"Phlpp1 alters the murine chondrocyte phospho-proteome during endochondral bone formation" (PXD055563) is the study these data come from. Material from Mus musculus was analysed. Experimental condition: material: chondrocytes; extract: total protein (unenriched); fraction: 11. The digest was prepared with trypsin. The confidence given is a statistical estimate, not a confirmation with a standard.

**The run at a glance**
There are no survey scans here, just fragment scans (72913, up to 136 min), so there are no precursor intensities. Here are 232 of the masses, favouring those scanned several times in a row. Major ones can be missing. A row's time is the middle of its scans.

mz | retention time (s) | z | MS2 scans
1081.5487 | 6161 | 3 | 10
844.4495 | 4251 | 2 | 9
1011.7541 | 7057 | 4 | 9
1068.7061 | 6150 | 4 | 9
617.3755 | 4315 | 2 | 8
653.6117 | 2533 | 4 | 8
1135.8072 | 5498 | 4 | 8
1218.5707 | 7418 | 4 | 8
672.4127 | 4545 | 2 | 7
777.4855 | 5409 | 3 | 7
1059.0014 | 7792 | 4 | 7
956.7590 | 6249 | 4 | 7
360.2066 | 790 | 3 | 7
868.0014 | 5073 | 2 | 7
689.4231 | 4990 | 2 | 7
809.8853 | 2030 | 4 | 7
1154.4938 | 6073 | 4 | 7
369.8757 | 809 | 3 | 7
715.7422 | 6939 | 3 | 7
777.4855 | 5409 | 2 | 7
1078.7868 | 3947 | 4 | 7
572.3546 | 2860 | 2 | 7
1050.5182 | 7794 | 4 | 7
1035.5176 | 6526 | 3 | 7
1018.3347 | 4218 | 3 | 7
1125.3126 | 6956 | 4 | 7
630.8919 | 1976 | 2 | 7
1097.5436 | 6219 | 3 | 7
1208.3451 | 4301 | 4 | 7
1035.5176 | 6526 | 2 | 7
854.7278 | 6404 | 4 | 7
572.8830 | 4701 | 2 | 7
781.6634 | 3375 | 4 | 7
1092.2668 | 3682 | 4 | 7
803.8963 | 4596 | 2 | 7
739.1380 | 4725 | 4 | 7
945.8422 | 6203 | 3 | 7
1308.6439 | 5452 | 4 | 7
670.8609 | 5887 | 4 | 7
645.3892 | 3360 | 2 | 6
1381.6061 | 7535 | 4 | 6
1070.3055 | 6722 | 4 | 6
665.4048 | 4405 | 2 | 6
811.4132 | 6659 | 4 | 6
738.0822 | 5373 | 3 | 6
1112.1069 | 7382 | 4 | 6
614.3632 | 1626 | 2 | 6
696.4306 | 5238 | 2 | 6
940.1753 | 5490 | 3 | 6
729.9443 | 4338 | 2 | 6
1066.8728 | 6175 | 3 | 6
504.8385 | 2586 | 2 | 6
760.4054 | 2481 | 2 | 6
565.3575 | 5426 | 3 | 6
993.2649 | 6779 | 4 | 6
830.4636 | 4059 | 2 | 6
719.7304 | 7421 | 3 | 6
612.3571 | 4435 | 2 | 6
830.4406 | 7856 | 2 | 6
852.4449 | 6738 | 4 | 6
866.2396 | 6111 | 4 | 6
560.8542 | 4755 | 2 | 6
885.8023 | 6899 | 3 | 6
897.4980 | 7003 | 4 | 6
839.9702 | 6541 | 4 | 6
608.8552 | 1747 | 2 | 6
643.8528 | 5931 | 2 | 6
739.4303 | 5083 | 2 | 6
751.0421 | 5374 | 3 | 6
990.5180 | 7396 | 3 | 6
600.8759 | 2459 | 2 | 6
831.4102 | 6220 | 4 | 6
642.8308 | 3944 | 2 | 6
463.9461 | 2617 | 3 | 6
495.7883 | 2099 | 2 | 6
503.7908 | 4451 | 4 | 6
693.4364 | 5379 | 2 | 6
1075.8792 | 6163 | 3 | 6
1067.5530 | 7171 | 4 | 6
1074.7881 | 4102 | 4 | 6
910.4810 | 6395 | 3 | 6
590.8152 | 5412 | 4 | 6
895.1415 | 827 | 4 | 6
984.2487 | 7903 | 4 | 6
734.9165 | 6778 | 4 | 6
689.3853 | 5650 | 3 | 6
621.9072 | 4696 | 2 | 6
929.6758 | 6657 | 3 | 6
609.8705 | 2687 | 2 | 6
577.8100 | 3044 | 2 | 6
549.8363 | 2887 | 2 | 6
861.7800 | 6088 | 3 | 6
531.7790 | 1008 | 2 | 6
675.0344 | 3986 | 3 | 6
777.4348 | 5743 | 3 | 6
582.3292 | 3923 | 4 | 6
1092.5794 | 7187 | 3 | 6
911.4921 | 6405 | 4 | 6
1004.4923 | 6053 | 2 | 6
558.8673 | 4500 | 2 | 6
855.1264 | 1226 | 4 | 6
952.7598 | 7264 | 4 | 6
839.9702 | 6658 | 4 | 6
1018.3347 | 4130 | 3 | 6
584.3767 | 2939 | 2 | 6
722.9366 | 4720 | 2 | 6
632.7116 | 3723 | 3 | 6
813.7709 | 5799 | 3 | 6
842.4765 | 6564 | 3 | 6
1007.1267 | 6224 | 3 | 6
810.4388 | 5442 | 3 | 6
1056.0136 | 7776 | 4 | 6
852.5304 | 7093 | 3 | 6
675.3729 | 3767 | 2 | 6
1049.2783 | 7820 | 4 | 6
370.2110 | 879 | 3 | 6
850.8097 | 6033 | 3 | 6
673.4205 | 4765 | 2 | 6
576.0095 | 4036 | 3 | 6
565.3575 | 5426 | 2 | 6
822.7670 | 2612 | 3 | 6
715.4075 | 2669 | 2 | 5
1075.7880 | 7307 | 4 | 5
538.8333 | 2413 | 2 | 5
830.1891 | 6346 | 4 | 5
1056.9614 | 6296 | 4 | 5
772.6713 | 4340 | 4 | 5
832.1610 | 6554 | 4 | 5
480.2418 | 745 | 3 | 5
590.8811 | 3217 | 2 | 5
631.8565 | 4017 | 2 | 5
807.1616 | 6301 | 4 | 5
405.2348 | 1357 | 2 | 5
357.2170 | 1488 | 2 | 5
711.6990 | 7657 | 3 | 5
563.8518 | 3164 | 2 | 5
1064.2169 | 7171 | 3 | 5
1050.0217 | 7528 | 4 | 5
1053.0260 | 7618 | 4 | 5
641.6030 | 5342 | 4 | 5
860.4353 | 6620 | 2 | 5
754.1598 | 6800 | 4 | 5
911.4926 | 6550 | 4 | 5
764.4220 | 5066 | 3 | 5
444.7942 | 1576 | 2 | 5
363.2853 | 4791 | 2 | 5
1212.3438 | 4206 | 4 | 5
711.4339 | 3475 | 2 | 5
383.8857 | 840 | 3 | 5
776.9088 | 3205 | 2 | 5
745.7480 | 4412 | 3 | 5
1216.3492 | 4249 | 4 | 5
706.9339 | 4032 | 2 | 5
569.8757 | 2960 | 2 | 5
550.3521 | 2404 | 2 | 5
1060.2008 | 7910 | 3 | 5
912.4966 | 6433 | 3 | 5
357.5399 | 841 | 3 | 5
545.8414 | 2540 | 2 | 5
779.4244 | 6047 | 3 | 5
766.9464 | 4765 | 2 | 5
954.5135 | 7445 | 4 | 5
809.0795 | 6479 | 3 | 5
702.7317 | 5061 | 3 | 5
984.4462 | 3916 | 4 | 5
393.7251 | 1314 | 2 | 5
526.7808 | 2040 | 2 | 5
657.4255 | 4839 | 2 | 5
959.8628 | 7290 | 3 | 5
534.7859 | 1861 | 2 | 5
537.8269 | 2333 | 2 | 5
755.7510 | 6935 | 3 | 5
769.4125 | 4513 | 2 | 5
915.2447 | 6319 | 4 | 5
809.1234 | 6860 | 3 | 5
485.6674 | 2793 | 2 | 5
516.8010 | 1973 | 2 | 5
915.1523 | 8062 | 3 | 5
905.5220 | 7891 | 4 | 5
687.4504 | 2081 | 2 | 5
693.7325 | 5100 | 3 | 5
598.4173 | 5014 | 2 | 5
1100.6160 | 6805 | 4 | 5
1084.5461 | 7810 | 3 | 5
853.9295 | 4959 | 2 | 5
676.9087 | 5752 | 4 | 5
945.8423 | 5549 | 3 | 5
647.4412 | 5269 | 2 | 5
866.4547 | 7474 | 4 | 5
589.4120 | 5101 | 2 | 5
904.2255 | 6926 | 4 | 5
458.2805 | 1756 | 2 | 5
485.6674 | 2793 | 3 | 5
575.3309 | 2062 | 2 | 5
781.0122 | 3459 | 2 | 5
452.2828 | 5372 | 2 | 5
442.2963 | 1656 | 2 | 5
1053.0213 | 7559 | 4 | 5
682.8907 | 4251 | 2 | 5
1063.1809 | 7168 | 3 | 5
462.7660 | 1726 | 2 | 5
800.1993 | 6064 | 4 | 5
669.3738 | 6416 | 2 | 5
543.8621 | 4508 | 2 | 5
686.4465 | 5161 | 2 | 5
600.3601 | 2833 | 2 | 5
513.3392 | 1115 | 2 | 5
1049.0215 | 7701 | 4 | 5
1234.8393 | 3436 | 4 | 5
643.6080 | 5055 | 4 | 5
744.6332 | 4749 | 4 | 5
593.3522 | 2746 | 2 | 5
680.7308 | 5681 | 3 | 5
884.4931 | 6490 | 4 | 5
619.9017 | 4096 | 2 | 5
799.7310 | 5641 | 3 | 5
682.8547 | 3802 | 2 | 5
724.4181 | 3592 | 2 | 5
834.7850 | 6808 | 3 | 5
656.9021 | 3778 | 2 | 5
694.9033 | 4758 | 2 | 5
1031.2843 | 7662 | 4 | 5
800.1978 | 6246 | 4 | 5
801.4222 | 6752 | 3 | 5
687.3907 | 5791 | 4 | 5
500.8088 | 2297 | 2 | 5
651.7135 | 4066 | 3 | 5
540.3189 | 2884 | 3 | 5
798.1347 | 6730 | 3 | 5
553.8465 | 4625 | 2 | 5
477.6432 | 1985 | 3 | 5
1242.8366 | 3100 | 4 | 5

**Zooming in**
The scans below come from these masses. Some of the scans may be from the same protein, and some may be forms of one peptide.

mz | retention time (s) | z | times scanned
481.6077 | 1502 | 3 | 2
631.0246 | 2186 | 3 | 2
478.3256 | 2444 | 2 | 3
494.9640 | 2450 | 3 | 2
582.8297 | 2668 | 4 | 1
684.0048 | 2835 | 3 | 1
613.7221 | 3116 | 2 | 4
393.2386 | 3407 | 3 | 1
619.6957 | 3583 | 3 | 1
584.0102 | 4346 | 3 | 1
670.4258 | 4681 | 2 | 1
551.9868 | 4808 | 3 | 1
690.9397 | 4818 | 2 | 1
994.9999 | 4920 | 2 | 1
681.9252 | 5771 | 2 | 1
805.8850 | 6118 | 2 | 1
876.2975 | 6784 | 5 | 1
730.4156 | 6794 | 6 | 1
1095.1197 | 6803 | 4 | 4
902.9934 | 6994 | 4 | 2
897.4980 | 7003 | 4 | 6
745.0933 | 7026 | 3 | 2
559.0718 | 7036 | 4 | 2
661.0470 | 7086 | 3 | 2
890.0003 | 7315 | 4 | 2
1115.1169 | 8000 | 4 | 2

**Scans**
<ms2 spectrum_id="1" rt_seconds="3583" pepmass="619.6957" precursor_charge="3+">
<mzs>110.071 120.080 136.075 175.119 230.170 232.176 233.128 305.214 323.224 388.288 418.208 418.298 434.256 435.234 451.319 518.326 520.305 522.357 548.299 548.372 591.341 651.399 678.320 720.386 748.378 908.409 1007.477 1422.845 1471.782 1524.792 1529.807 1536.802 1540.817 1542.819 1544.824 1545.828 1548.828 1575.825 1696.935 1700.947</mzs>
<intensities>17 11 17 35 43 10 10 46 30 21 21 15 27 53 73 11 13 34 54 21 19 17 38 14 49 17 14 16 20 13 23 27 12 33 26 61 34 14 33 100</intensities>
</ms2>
Fragment assignments: y1 at 175.12, y3 at 435.23, y6 at 678.32, y8 at 908.41, y9 at 1007.48, y10^2+ at 720.39, b1 at 418.30, b8 at 1422.85, y3-NH3 at 418.21, imm Y at 136.08, whole tag at 305.21
Match: (tmtpro)-LK(tmtpro)VTEGGEPYR [confident]
From: Neutral alpha-glucosidase AB (Ganab, Q8BHN3)

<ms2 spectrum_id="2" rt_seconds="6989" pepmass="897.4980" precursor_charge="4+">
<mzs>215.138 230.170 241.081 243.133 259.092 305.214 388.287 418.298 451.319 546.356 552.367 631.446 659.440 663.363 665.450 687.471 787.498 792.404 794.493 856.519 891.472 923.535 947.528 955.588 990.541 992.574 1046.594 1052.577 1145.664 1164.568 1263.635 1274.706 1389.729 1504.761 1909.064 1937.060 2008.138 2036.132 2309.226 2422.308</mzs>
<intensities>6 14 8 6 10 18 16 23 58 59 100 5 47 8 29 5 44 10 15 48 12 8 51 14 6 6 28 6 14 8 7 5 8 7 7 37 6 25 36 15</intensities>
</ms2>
Fragment assignments: y1 at 451.32, y2 at 552.37, y3 at 665.45, y4 at 794.49, y5 at 923.54, y6 at 1052.58, b1 at 418.30, b2 at 546.36, b3 at 659.44, b4 at 787.50, b5 at 947.53, b6 at 1046.59, b7 at 1145.66, b8 at 1274.71, b9 at 1389.73, b10 at 1504.76, b11 at 1937.06, b12 at 2036.13, b15 at 2309.23, b16 at 2422.31, a3 at 631.45, a11 at 1909.06, a12 at 2008.14, int IT at 215.14, int EE-H2O at 241.08, int LE at 243.13, int EE at 259.09, int DDK(tmtpro) at 663.36, int EDDK(tmtpro) at 792.40, whole tag at 305.21
Match: (tmtpro)-LQIQC(cam)VVEDDK(tmtpro)VGTDLLEEEITK(tmtpro) [confident]
From: Elongation factor 1-delta (Eef1d, P57776)

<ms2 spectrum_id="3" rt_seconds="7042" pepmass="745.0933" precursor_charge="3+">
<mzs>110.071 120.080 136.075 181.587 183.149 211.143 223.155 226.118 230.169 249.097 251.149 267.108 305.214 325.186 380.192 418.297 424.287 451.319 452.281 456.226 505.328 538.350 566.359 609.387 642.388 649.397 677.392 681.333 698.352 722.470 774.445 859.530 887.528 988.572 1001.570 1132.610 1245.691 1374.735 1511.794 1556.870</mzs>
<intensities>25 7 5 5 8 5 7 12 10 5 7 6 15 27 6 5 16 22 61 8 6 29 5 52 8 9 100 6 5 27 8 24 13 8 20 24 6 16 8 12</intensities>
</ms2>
Fragment assignments: y1 at 451.32, y2 at 538.35, y3 at 609.39, y4 at 722.47, y5 at 859.53, y6 at 988.57, y11 at 1556.87, b1 at 452.28, b3 at 677.39, b4 at 774.45, b5 at 887.53, b6 at 1001.57, b7 at 1132.61, b8 at 1245.69, b9 at 1374.74, b10 at 1511.79, a1 at 424.29, a3 at 649.40, int PL-CO at 183.15, int PL at 211.14, int HL-CO at 223.16, int PQ at 226.12, int EH-H2O at 249.10, int HL at 251.15, int EH at 267.11, int PLN at 325.19, int LEH at 380.19, int PLNM at 456.23, int PQPLNM at 681.33, int PLNMLE at 698.35, imm H at 110.07, imm F at 120.08, whole tag at 305.21
Match: (tmtpro)-FPQPLNMLEHLASK(tmtpro) [confident]
From: Neutral alpha-glucosidase AB (Ganab, Q8BHN3)

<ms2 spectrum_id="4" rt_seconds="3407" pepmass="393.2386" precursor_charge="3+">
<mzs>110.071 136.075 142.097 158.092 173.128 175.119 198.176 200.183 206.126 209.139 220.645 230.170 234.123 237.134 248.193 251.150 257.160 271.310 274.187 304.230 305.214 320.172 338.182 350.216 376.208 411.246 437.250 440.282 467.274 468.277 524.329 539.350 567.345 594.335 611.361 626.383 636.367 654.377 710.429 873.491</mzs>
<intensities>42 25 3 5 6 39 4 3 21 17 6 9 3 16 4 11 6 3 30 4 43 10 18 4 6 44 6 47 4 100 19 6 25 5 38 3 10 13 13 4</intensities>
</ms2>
Fragment assignments: y1 at 175.12, y2 at 274.19, y3 at 411.25, y3^2+ at 206.13, y4 at 524.33, y5 at 611.36, y6 at 710.43, b1 at 468.28, b2 at 567.35, b3 at 654.38, y1-NH3 at 158.09, y2-NH3 at 257.16, y5-NH3 at 594.34, b3-H2O at 636.37, a1 at 440.28, a2 at 539.35, a3 at 626.38, int HV-CO at 209.14, int HV at 237.13, int LH at 251.15, int SLH-H2O at 320.17, int SLH at 338.18, int LHV at 350.22, int VSLH at 437.25, imm H at 110.07, imm Y at 136.08, whole tag at 305.21
Match: (tmtpro)-YVSLHVR [confident]
From: N-alpha-acetyltransferase 10 (Naa10, Q9QY36) (or a close relative)

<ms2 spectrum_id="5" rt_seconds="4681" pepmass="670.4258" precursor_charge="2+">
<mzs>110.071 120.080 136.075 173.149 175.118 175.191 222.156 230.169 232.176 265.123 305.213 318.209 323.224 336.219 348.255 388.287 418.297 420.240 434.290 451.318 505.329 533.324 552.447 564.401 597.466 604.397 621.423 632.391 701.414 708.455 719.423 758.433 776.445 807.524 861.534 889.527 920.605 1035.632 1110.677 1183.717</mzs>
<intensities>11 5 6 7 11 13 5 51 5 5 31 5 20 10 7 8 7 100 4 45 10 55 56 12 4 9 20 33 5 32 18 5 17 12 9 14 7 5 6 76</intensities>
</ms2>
Fragment assignments: y1 at 451.32, y2 at 564.40, y3 at 621.42, y4 at 708.46, y5 at 807.52, y6 at 920.61, b1 at 420.24, b2 at 533.32, b3 at 632.39, b4 at 719.42, b5 at 776.45, b6 at 889.53, y1-NH3 at 434.29, b4-H2O at 701.41, b5-H2O at 758.43, a2 at 505.33, a3 at 604.40, a6 at 861.53, whole tag at 305.21
Match: (tmtpro)-DIVSGLK(tmtpro) [confident]
From: Rho GDP-dissociation inhibitor 2 (Arhgdib, Q61599)

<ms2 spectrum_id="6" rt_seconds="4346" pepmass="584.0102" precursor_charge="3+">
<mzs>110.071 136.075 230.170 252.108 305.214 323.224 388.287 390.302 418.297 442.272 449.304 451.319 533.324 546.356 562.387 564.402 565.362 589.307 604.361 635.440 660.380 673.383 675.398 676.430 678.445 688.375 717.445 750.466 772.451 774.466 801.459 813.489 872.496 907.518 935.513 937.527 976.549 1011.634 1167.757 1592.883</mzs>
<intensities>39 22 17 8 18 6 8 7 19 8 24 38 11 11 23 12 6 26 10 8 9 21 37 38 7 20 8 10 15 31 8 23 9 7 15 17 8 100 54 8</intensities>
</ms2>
Fragment assignments: y1 at 451.32, y2 at 565.36, b1 at 442.27, b2 at 589.31, b3 at 688.38, b4 at 801.46, b5 at 872.50, a3 at 660.38, imm H at 110.07, whole tag at 305.21
Match: (tmtpro)-HM(ox)VLAALENK(tmtpro) [confident]
From: N-alpha-acetyltransferase 10 (Naa10, Q9QY36)

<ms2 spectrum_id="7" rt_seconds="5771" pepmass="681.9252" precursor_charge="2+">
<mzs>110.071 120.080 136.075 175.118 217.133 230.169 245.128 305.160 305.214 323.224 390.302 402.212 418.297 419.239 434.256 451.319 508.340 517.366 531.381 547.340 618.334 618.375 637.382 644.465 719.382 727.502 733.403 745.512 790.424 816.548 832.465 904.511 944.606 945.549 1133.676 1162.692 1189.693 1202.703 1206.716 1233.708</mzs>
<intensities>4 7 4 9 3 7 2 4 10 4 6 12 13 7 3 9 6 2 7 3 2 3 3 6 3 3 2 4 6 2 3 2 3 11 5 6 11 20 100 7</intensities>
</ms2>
Fragment assignments: y1 at 175.12, y3 at 419.24, y5 at 618.33, y6 at 719.38, y7 at 832.47, y8 at 945.55, b1 at 418.30, b2 at 531.38, b3 at 644.47, b4 at 745.51, b5 at 816.55, b6 at 944.61, y2-NH3 at 305.16, y3-NH3 at 402.21, b4-H2O at 727.50, a1 at 390.30, imm F at 120.08, whole tag at 305.21
Match: (tmtpro)-IILTAQPFR [confident]
From: Neutral alpha-glucosidase AB (Ganab, Q8BHN3)
Likely co-fragmented peptide: (tmtpro)-EIADGLC(cam)LEVEGK(tmtpro), charge 3, m/z 681.04; its peaks: y1 at 451.32, y2 at 508.34, b2 at 547.34, b3 at 618.38, y3 at 637.38, b4 at 733.40, b5 at 790.42

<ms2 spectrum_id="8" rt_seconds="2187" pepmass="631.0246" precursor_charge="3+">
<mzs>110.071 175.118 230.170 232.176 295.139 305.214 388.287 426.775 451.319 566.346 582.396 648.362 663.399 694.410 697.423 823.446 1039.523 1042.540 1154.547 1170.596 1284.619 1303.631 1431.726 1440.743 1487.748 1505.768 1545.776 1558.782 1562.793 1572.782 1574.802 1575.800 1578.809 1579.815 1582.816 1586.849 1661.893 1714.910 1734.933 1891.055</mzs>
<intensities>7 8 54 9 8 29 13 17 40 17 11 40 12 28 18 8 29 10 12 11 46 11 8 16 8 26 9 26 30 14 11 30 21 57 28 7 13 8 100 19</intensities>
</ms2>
Fragment assignments: y1 at 451.32, y2 at 566.35, y3 at 694.41, y4 at 823.45, y6 at 1039.52, y7 at 1154.55, b2^2+ at 426.78, b7 at 1440.74, precursor at 1891.06, whole tag at 305.21
Match: (tmtpro)-K(tmtpro)DSEEQDK(tmtpro) [confident]
From: DNA polymerase epsilon subunit 3 (Pole3, Q9JKP7)

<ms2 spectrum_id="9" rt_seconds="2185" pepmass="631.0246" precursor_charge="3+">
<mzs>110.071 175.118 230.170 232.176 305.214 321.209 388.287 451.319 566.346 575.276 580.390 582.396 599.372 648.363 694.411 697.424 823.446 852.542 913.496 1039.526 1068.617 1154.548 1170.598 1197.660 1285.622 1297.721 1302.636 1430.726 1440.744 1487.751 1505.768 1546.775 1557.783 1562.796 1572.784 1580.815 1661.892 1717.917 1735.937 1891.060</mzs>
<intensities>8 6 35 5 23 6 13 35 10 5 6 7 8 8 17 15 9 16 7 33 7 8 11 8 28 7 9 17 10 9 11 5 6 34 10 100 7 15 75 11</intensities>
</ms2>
The same precursor as scan 8 and at about the same time. Recurring here: scan 8's b7, y1, y2, y3, y4, y6 and y7.
Fragment assignments: y1 at 451.32, y2 at 566.35, y3 at 694.41, y4 at 823.45, y6 at 1039.53, y7 at 1154.55, b2 at 852.54, b4 at 1068.62, b5 at 1197.66, b7 at 1440.74, precursor at 1891.06, whole tag at 305.21
Match: (tmtpro)-K(tmtpro)DSEEQDK(tmtpro) [confident]
From: DNA polymerase epsilon subunit 3 (Pole3, Q9JKP7)

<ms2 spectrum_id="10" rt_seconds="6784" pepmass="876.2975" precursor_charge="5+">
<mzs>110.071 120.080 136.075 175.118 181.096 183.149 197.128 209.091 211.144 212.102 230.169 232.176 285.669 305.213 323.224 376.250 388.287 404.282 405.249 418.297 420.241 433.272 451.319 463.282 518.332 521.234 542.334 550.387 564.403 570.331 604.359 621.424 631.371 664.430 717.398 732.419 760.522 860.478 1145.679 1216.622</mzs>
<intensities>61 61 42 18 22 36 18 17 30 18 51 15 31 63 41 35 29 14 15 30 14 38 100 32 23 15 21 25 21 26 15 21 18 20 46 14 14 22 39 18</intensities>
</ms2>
Fragment assignments: y1 at 451.32, y2 at 550.39, y3 at 621.42, y9 at 1145.68, b1 at 376.25, b2 at 463.28, b4 at 631.37, b5 at 732.42, b6 at 860.48, int PPPL at 405.25, int PPPLL at 518.33, whole tag at 305.21
Match: (tmtpro)-ASPATQPPPLLPPSTPGPDATVVGSAPTPLLPPSATAAVK(tmtpro) [possible]
From: KH domain-containing, RNA-binding, signal transduction-associated protein 1 (Khdrbs1, Q60749), if the peptide is right

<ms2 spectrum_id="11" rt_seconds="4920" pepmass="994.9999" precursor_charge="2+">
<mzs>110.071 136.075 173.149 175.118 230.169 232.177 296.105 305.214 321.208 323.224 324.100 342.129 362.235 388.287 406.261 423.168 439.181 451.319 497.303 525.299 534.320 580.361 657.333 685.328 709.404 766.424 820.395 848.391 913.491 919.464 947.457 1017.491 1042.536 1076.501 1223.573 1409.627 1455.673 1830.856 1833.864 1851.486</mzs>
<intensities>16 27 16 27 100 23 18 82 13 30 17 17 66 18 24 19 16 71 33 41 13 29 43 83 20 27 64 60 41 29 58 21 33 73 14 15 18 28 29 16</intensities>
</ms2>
Fragment assignments: y1 at 451.32, y2 at 580.36, y3 at 709.40, y4 at 766.42, y5 at 913.49, y6 at 1042.54, b1 at 362.24, b2 at 525.30, b3 at 685.33, b4 at 848.39, b5 at 947.46, b6 at 1076.50, b7 at 1223.57, b9 at 1409.63, a2 at 497.30, a3 at 657.33, a4 at 820.40, a5 at 919.46, int YC(cam)-CO at 296.11, int YC(cam) at 324.10, int C(cam)YV at 423.17, imm Y at 136.08, whole tag at 305.21
Match: (tmtpro)-GYC(cam)YVEFGEEK(tmtpro) [confident]
From: Spliceosome associated factor 3, U4/U6 recycling protein (Sart3, Q9JLI8)

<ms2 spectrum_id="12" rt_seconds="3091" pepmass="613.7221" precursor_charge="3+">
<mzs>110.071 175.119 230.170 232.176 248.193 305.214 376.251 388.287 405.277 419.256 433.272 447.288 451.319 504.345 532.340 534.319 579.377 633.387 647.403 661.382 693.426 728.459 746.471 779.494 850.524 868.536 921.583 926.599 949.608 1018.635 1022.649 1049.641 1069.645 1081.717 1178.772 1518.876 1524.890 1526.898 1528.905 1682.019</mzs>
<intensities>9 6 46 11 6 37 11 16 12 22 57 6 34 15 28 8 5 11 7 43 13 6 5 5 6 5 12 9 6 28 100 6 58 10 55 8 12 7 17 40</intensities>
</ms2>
Fragment assignments: y1 at 451.32, y4 at 1081.72, y5 at 1178.77, b1 at 433.27, b2 at 532.34, b3 at 661.38, a1 at 405.28, a2 at 504.35, a3 at 633.39, int PPTK(tmtpro) at 728.46, whole tag at 305.21
Match: (tmtpro)-QVEPPTK(tmtpro)K(tmtpro) [confident]
From: Elongation factor 1-delta (Eef1d, P57776)

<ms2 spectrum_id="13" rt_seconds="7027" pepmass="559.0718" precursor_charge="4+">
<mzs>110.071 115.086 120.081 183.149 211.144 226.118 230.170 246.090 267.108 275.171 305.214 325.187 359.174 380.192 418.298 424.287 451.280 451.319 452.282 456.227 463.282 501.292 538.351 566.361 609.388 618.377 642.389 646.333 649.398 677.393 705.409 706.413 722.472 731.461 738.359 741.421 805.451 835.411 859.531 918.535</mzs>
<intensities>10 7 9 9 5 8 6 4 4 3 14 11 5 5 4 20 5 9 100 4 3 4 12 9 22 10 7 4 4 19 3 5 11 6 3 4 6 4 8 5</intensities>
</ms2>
Same neutral mass as scan 3, at another charge and at about the same time. The peaks in common include that scan's b1, b3, y1, y2, y3, y4 and y5.
Fragment assignments: y1 at 451.32, y2 at 538.35, y3 at 609.39, y4 at 722.47, y5 at 859.53, b1 at 452.28, b3 at 677.39, a1 at 424.29, a3 at 649.40, int PL-CO at 183.15, int PL at 211.14, int PQ at 226.12, int NM at 246.09, int EH at 267.11, int PLN at 325.19, int LNM at 359.17, int LEH at 380.19, int PLNM at 456.23, imm H at 110.07, imm F at 120.08, whole tag at 305.21
Match: (tmtpro)-FPQPLNMLEHLASK(tmtpro) [confident]
From: Neutral alpha-glucosidase AB (Ganab, Q8BHN3)

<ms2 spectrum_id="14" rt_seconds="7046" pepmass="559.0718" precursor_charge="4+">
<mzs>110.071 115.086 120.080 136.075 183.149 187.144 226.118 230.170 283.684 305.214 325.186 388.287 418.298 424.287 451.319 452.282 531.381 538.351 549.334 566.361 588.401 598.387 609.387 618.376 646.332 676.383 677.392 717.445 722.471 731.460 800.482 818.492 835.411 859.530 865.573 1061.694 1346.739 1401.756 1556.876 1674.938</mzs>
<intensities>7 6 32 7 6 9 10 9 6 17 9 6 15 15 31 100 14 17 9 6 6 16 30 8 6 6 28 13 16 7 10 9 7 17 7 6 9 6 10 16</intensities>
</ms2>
Same precursor as scan 13 and at about the same time. Recurring here: that scan's b1, b3, y1, y2, y3, y4 and y5.
Fragment assignments: y1 at 451.32, y2 at 538.35, y3 at 609.39, y4 at 722.47, y5 at 859.53, y9 at 1346.74, y11 at 1556.88, b1 at 452.28, b2 at 549.33, b3 at 677.39, a1 at 424.29, int PQ at 226.12, int PLN at 325.19, imm H at 110.07, imm F at 120.08, whole tag at 305.21
Match: (tmtpro)-FPQPLNMLEHLASK(tmtpro) [confident]
From: Neutral alpha-glucosidase AB (Ganab, Q8BHN3)

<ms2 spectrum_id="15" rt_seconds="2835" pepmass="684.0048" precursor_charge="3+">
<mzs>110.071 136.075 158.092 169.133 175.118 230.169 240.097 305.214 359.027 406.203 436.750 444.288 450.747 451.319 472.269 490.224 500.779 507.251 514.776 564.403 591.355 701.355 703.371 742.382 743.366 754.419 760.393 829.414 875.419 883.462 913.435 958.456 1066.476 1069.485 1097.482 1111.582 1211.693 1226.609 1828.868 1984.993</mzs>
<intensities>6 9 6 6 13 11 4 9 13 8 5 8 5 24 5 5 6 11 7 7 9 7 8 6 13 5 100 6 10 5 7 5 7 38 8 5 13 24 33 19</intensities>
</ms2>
Fragment assignments: y1 at 175.12, y4 at 406.20, y5 at 507.25, y7 at 703.37, y8 at 760.39, y9 at 875.42, b4^2+ at 450.75, b5^2+ at 514.78, y1-NH3 at 158.09, y5-NH3 at 490.22, y8-H2O at 742.38, y8-NH3 at 743.37, y10-CH4SO at 958.46, b2-NH3 at 591.36, b3-NH3 at 754.42, b4-NH3 at 883.46, b6-CH4SO at 1111.58, b7-CH4SO at 1226.61, imm Y at 136.08, whole tag at 305.21
Match: (tmtpro)-RFYEQM(ox)N(deam)GPVTSGSR [confident]
From: Elongation factor 1-delta (Eef1d, P57776)

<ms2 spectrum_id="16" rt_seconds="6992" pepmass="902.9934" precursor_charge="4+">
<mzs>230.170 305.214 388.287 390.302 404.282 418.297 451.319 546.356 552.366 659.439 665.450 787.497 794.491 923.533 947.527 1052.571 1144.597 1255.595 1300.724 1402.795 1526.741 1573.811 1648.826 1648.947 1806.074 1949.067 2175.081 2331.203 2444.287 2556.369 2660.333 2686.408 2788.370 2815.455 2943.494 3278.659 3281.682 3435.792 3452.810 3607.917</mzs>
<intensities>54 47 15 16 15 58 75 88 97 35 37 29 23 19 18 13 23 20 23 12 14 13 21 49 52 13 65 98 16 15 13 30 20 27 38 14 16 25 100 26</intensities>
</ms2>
Relative to scan 2, the neutral mass is about 21.98 Da heavier. Recurring here: that scan's b4, b5, y1, y2, y3, y4, y5 and y6. Moved by the same mass: that scan's b15 to 2331.20, b16 to 2444.29.
Fragment assignments: y1 at 451.32, y2 at 552.37, y3 at 665.45, y4 at 794.49, y5 at 923.53, y6 at 1052.57, y11 at 1573.81, b1 at 418.30, b2 at 546.36, b3 at 659.44, b4 at 787.50, b5 at 947.53, b15 at 2331.20, b16 at 2444.29, b18 at 2686.41, b19 at 2815.46, a1 at 390.30, whole tag at 305.21
Match: (tmtpro)-LQIQC(cam)VVEDDK(tmtpro)VGTDLLEEEITK(tmtpro) and a sodium ion in place of a proton (+21.982 Da), position not fixed by the fragments [probable]
From: Elongation factor 1-delta (Eef1d, P57776)

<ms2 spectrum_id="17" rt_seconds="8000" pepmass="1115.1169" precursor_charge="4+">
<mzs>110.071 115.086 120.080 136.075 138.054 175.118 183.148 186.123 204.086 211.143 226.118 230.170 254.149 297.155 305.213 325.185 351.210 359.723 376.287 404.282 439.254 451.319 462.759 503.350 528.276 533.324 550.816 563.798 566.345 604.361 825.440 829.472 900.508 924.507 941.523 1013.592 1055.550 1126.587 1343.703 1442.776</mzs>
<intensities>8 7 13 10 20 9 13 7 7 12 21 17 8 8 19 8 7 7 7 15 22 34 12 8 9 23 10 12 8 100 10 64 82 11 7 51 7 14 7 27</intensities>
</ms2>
Fragment assignments: y1 at 451.32, y2 at 566.35, y5 at 941.52, b1 at 404.28, b2 at 533.32, b3 at 604.36, b5 at 829.47, b6 at 900.51, b7 at 1013.59, b10 at 1343.70, b11 at 1442.78, a1 at 376.29, int PL-CO at 183.15, int PL at 211.14, int PQ at 226.12, int APQ at 297.16, int NPL at 325.19, int PLLD at 439.25, imm F at 120.08, whole tag at 305.21
Match: (tmtpro)-VEAPQALSENVLFGMGNPLLDISAVVDK(tmtpro)DFLDK(tmtpro) [probable]
From: Adenosine kinase (Adk, P55264)

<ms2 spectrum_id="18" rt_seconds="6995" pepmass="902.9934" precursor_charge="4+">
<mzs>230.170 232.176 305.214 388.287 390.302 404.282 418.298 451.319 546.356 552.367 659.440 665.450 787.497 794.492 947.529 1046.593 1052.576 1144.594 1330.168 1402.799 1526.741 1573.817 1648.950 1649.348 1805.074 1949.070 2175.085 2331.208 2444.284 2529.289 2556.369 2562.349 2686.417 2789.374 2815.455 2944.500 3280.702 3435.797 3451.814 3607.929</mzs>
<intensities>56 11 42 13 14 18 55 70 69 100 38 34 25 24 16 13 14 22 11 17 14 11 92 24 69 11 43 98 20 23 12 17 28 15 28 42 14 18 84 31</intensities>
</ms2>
Same precursor as scan 16 and at about the same time. The peaks in common include that scan's b18, b19, y1, y2, y3, y4, y6 and y11.
Fragment assignments: y1 at 451.32, y2 at 552.37, y3 at 665.45, y4 at 794.49, y6 at 1052.58, y11 at 1573.82, b1 at 418.30, b2 at 546.36, b3 at 659.44, b4 at 787.50, b5 at 947.53, b6 at 1046.59, b15 at 2331.21, b16 at 2444.28, b18 at 2686.42, b19 at 2815.46, b20 at 2944.50, a1 at 390.30, whole tag at 305.21
Match: (tmtpro)-LQIQC(cam)VVEDDK(tmtpro)VGTDLLEEEITK(tmtpro) + a sodium ion in place of a proton (+21.982 Da) (site open) [probable]
From: Elongation factor 1-delta (Eef1d, P57776)

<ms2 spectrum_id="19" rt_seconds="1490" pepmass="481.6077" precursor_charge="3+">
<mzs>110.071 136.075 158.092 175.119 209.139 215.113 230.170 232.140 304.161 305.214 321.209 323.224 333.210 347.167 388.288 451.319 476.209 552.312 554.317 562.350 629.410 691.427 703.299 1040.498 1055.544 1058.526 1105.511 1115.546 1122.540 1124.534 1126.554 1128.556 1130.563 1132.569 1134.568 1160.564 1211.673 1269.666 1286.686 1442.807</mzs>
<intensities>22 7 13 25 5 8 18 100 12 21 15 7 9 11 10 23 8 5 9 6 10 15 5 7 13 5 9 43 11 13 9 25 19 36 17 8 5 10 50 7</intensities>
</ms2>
Fragment assignments: y1 at 175.12, y2 at 232.14, y3 at 347.17, y4 at 476.21, b5 at 1211.67, y1-NH3 at 158.09, y2-NH3 at 215.11, precursor at 1442.81, whole tag at 305.21
Match: (tmtpro)-TK(tmtpro)EEDGR [confident]
From: Proton-activated chloride channel (Pacc1, Q9D771)

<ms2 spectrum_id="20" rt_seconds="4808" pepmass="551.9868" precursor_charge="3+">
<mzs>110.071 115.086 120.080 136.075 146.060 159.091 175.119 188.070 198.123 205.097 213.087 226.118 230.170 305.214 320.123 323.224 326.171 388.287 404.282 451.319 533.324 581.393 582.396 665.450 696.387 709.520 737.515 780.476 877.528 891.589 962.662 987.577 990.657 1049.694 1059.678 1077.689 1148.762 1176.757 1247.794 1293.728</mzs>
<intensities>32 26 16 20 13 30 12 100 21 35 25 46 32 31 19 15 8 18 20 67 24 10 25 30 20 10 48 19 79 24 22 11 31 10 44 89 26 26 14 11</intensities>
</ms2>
Fragment assignments: y1 at 205.10, y2 at 320.12, b1 at 737.52, b3 at 891.59, b4 at 990.66, b5 at 1077.69, b6 at 1176.76, b7 at 1247.79, b5-H2O at 1059.68, a1 at 709.52, a4 at 962.66, a5 at 1049.69, a6 at 1148.76, imm W at 159.09, whole tag at 305.21
Match: (tmtpro)-K(tmtpro)PGVSVASDW [confident]
From: Neutral alpha-glucosidase AB (Ganab, Q8BHN3)

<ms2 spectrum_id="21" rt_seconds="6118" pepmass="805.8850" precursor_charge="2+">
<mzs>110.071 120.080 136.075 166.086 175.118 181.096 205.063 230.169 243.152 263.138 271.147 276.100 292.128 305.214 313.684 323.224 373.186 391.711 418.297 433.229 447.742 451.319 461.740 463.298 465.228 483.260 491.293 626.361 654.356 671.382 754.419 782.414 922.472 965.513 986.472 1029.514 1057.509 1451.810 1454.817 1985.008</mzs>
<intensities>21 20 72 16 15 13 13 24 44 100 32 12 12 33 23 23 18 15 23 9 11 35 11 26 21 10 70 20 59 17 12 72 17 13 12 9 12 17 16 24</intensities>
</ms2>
Fragment assignments: y1 at 166.09, y2 at 263.14, b1 at 491.29, b2 at 654.36, b3 at 782.41, b5 at 986.47, b6 at 1057.51, y3-H2O at 373.19, b5-CH4SO at 922.47, a1 at 463.30, a2 at 626.36, a3 at 754.42, a6 at 1029.51, int M(ox)G at 205.06, int QM(ox) at 276.10, int YQ at 292.13, imm F at 120.08, imm Y at 136.08, whole tag at 305.21
Match: (tmtpro)-WYQM(ox)GAYQPF [confident]
From: Neutral alpha-glucosidase AB (Ganab, Q8BHN3)

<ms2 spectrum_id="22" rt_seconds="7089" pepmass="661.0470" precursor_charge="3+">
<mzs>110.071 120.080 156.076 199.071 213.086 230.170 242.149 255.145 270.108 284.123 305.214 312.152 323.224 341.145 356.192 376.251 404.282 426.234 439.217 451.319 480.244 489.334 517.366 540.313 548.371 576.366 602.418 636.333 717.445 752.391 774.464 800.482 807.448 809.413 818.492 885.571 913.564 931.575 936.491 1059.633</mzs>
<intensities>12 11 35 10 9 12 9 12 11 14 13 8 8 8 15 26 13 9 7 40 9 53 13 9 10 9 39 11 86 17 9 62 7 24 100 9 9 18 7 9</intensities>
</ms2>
Fragment assignments: y1 at 156.08, y2 at 255.15, y3 at 356.19, y5 at 540.31, y7 at 752.39, y8 at 809.41, b1 at 376.25, b2 at 489.33, b3 at 602.42, b4 at 717.45, b5 at 818.49, b6 at 931.58, b7 at 1059.63, b5-H2O at 800.48, b6-H2O at 913.56, int PD at 213.09, int LQ at 242.15, int GPD at 270.11, int PDA at 284.12, int GPDA at 341.15, imm H at 110.07, whole tag at 305.21
Match: (tmtpro)-ALLDTLQLGPDALTVH [confident]
From: Neutral alpha-glucosidase AB (Ganab, Q8BHN3)

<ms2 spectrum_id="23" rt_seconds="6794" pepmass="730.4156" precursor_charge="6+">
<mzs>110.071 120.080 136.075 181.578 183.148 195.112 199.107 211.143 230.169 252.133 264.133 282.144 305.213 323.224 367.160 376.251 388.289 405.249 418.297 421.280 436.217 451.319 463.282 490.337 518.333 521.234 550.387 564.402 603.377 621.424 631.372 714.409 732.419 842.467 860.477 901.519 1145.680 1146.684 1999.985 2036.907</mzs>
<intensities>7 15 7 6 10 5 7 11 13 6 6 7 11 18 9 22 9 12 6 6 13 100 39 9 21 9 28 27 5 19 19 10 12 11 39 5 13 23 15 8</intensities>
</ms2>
Fragment assignments: y1 at 451.32, y2 at 550.39, y3 at 621.42, y9 at 1145.68, b1 at 376.25, b2 at 463.28, b4 at 631.37, b5 at 732.42, b6 at 860.48, b5-H2O at 714.41, b6-H2O at 842.47, a4 at 603.38, int PL-CO at 183.15, int PP at 195.11, int TP at 199.11, int PL at 211.14, int PGP at 252.13, int PPS-H2O at 264.13, int PPS at 282.14, int PGPD at 367.16, int PPPL at 405.25, int PPLL at 421.28, int PPPLL at 518.33, whole tag at 305.21
Match: (tmtpro)-ASPATQPPPLLPPSTPGPDATVVGSAPTPLLPPSATAAVK(tmtpro) [possible]
From: KH domain-containing, RNA-binding, signal transduction-associated protein 1 (Khdrbs1, Q60749), if the peptide is right

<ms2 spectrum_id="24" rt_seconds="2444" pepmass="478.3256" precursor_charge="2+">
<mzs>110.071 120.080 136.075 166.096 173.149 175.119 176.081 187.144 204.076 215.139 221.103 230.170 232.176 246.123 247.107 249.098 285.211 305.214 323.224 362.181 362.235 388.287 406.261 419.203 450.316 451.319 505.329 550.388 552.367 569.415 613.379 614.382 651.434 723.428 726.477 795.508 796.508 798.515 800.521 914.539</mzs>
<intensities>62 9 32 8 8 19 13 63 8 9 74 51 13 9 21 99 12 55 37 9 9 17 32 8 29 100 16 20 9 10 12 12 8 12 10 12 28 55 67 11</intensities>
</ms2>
Fragment assignments: nothing assigned
Match: no confident match

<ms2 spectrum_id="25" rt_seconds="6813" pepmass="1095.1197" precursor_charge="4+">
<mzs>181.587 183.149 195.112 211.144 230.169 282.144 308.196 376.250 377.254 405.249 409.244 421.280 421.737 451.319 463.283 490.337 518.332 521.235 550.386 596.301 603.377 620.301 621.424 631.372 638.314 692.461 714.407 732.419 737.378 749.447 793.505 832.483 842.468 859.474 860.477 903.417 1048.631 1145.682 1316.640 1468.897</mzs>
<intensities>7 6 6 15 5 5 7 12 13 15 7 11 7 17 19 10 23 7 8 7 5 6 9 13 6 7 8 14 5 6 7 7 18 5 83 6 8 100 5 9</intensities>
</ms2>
Fragment assignments: y1 at 451.32, y2 at 550.39, y3 at 621.42, y4 at 692.46, y5 at 793.51, y8 at 1048.63, y9 at 1145.68, y12 at 1468.90, b1 at 376.25, b2 at 463.28, b4 at 631.37, b5 at 732.42, b6 at 860.48, b5-H2O at 714.41, b6-H2O at 842.47, a4 at 603.38, a6 at 832.48, int PL-CO at 183.15, int PP at 195.11, int PL at 211.14, int PPS at 282.14, int PPL at 308.20, int PPPL at 405.25, int PTPL at 409.24, int PPLL at 421.28, int PPPLL at 518.33
Match: (tmtpro)-ASPATQPPPLLPPSTPGPDATVVGSAPTPLLPPSATAAVK(tmtpro) [probable]
From: KH domain-containing, RNA-binding, signal transduction-associated protein 1 (Khdrbs1, Q60749)

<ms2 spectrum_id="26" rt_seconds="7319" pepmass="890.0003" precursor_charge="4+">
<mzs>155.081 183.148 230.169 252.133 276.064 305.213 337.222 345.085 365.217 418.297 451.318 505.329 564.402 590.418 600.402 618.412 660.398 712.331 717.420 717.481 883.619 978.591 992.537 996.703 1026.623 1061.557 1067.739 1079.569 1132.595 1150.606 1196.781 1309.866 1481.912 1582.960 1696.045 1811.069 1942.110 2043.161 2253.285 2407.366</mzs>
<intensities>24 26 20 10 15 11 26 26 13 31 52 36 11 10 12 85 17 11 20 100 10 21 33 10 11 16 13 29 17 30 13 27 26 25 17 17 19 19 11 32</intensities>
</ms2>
Fragment assignments: y1 at 451.32, y2 at 883.62, y3 at 996.70, y4 at 1067.74, y5 at 1196.78, y6 at 1309.87, y8 at 1481.91, y9 at 1582.96, y10 at 1696.05, y11 at 1811.07, y12 at 1942.11, y13 at 2043.16, y15 at 2253.29, y17 at 2407.37, b1 at 418.30, b2 at 505.33, b3 at 618.41, b4 at 717.48, b6 at 992.54, b7 at 1079.57, b8 at 1150.61, b3-H2O at 600.40, b7-H2O at 1061.56, b8-H2O at 1132.60, a3 at 590.42, int PG at 155.08, int PGP at 252.13, int C(cam)D at 276.06, int PGPI at 365.22, whole tag at 305.21
Match: (tmtpro)-LSLVC(cam)DSAPGPITMDLTGDLEALK(tmtpro)K(tmtpro) [confident]
From: Rho GDP-dissociation inhibitor 2 (Arhgdib, Q61599)

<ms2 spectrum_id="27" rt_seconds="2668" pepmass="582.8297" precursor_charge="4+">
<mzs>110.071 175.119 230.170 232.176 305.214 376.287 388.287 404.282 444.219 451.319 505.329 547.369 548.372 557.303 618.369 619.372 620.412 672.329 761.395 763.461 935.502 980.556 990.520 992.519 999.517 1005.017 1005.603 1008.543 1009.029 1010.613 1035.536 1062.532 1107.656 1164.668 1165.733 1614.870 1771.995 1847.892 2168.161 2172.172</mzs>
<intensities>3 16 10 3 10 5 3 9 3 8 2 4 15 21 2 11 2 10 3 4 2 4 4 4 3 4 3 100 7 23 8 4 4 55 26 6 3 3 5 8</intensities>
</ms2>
Fragment assignments: y1 at 175.12, y4 at 444.22, y5 at 557.30, y6 at 672.33, b7 at 1772.00, whole tag at 305.21
Match: (tmtpro)-QEK(tmtpro)DK(tmtpro)DDLGPDR [probable]
From: GTPase-activating protein and VPS9 domain-containing protein 1 (Gapvd1, Q6PAR5)

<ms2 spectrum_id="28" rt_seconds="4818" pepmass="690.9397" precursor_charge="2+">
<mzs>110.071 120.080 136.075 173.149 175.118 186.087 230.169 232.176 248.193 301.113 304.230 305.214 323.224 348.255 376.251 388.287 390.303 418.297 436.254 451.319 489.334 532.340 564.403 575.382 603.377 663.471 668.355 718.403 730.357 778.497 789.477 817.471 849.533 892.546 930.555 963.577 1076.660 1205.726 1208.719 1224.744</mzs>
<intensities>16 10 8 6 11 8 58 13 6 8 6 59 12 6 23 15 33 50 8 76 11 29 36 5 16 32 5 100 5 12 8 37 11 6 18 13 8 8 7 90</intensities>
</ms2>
Fragment assignments: y1 at 451.32, y2 at 564.40, y3 at 663.47, y4 at 778.50, y5 at 849.53, y6 at 963.58, b1 at 418.30, b2 at 532.34, b3 at 603.38, b4 at 718.40, b5 at 817.47, b6 at 930.56, a1 at 390.30, a3 at 575.38, a5 at 789.48, int NA at 186.09, int NAD at 301.11, whole tag at 305.21
Match: (tmtpro)-LNADVLK(tmtpro) [confident]
From: GTPase-activating protein and VPS9 domain-containing protein 1 (Gapvd1, Q6PAR5)

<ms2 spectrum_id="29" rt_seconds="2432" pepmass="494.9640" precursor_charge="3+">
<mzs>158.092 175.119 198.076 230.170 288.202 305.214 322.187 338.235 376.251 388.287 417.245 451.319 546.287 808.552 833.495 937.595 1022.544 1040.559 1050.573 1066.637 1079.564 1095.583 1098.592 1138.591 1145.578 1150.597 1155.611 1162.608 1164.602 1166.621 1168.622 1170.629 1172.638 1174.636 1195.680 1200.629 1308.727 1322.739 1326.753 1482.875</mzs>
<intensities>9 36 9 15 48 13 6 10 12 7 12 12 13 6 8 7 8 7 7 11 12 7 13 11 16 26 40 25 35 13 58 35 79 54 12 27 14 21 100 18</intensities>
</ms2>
Fragment assignments: y1 at 175.12, y2 at 288.20, y3 at 417.25, y4 at 546.29, b1 at 376.25, b2 at 808.55, b3 at 937.60, b4 at 1066.64, b5 at 1195.68, y1-NH3 at 158.09, precursor at 1482.88, whole tag at 305.21
Match: (tmtpro)-AK(tmtpro)EEELR [confident]
From: KH domain-containing, RNA-binding, signal transduction-associated protein 1 (Khdrbs1, Q60749) (or a close relative)

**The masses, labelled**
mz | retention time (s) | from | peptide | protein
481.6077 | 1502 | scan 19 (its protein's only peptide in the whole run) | (tmtpro)-TK(tmtpro)EEDGR | Pacc1 (rests on one peptide)
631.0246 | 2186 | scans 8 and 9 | (tmtpro)-K(tmtpro)DSEEQDK(tmtpro) | Pole3
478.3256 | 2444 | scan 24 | not assigned | -
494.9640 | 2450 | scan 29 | (tmtpro)-AK(tmtpro)EEELR | Khdrbs1 (or a close relative)
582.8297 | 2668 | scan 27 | (tmtpro)-QEK(tmtpro)DK(tmtpro)DDLGPDR | Gapvd1
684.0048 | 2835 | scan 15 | (tmtpro)-RFYEQM(ox)N(deam)GPVTSGSR | Eef1d
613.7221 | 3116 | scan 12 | (tmtpro)-QVEPPTK(tmtpro)K(tmtpro) | Eef1d
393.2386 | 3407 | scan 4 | (tmtpro)-YVSLHVR | Naa10 (or a close relative)
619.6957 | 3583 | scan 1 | (tmtpro)-LK(tmtpro)VTEGGEPYR | Ganab
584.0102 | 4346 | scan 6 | (tmtpro)-HM(ox)VLAALENK(tmtpro) | Naa10
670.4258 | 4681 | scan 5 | (tmtpro)-DIVSGLK(tmtpro) | Arhgdib
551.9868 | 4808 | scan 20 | (tmtpro)-K(tmtpro)PGVSVASDW | Ganab
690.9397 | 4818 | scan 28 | (tmtpro)-LNADVLK(tmtpro) | Gapvd1
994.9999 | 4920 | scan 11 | (tmtpro)-GYC(cam)YVEFGEEK(tmtpro) | Sart3
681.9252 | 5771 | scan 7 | (tmtpro)-IILTAQPFR | Ganab
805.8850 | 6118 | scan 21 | (tmtpro)-WYQM(ox)GAYQPF | Ganab
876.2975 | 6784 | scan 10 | (tmtpro)-ASPATQPPPLLPPSTPGPDATVVGSAPTPLLPPSATAAVK(tmtpro) (uncertain) | Khdrbs1, if the peptide is right
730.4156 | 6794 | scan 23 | (tmtpro)-ASPATQPPPLLPPSTPGPDATVVGSAPTPLLPPSATAAVK(tmtpro) (uncertain) | Khdrbs1, if the peptide is right
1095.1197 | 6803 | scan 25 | (tmtpro)-ASPATQPPPLLPPSTPGPDATVVGSAPTPLLPPSATAAVK(tmtpro) | Khdrbs1
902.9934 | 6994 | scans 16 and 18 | (tmtpro)-LQIQC(cam)VVEDDK(tmtpro)VGTDLLEEEITK(tmtpro), carrying a sodium ion in place of a proton (+21.982 Da) at an undetermined site | Eef1d
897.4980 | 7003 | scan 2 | (tmtpro)-LQIQC(cam)VVEDDK(tmtpro)VGTDLLEEEITK(tmtpro) | Eef1d
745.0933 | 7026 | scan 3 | (tmtpro)-FPQPLNMLEHLASK(tmtpro) | Ganab
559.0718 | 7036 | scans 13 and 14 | (tmtpro)-FPQPLNMLEHLASK(tmtpro) | Ganab
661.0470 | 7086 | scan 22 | (tmtpro)-ALLDTLQLGPDALTVH | Ganab
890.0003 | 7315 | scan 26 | (tmtpro)-LSLVC(cam)DSAPGPITMDLTGDLEALK(tmtpro)K(tmtpro) | Arhgdib
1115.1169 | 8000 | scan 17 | (tmtpro)-VEAPQALSENVLFGMGNPLLDISAVVDK(tmtpro)DFLDK(tmtpro) | Adk

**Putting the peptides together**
- Scans 1, 3, 7, 13, 14, 20, 21 and 22: 6 peptides of Neutral alpha-glucosidase AB (Ganab, Q8BHN3). These scans cover residues 62-77, 149-157, 268-278, 446-459, 663-672 and 930-939 of its 944 residues.
- Scans 2, 12, 15, 16 and 18: 3 peptides of Elongation factor 1-delta (Eef1d, P57776). These scans cover residues 24-38, 137-144 and 243-265 of its 281 residues.
- Scans 4 and 6: 2 peptides of N-alpha-acetyltransferase 10 (Naa10, Q9QY36). These scans cover residues 106-112 and 170-179 of its 235 residues. 1 of the peptides could also come from a close relative.
- Scans 5 and 26: 2 peptides of Rho GDP-dissociation inhibitor 2 (Arhgdib, Q61599). These scans cover residues 71-95 and 117-123 of its 200 residues.
- Scans 25 and 29: 2 peptides of KH domain-containing, RNA-binding, signal transduction-associated protein 1 (Khdrbs1, Q60749). These scans cover residues 57-96 and 207-213 of its 443 residues. 1 of the peptides could also come from a close relative. Scans 10 and 23 may belong here too.
- Scans 27 and 28: 2 peptides of GTPase-activating protein and VPS9 domain-containing protein 1 (Gapvd1, Q6PAR5). These scans cover residues 30-36 and 997-1008 of its 1458 residues.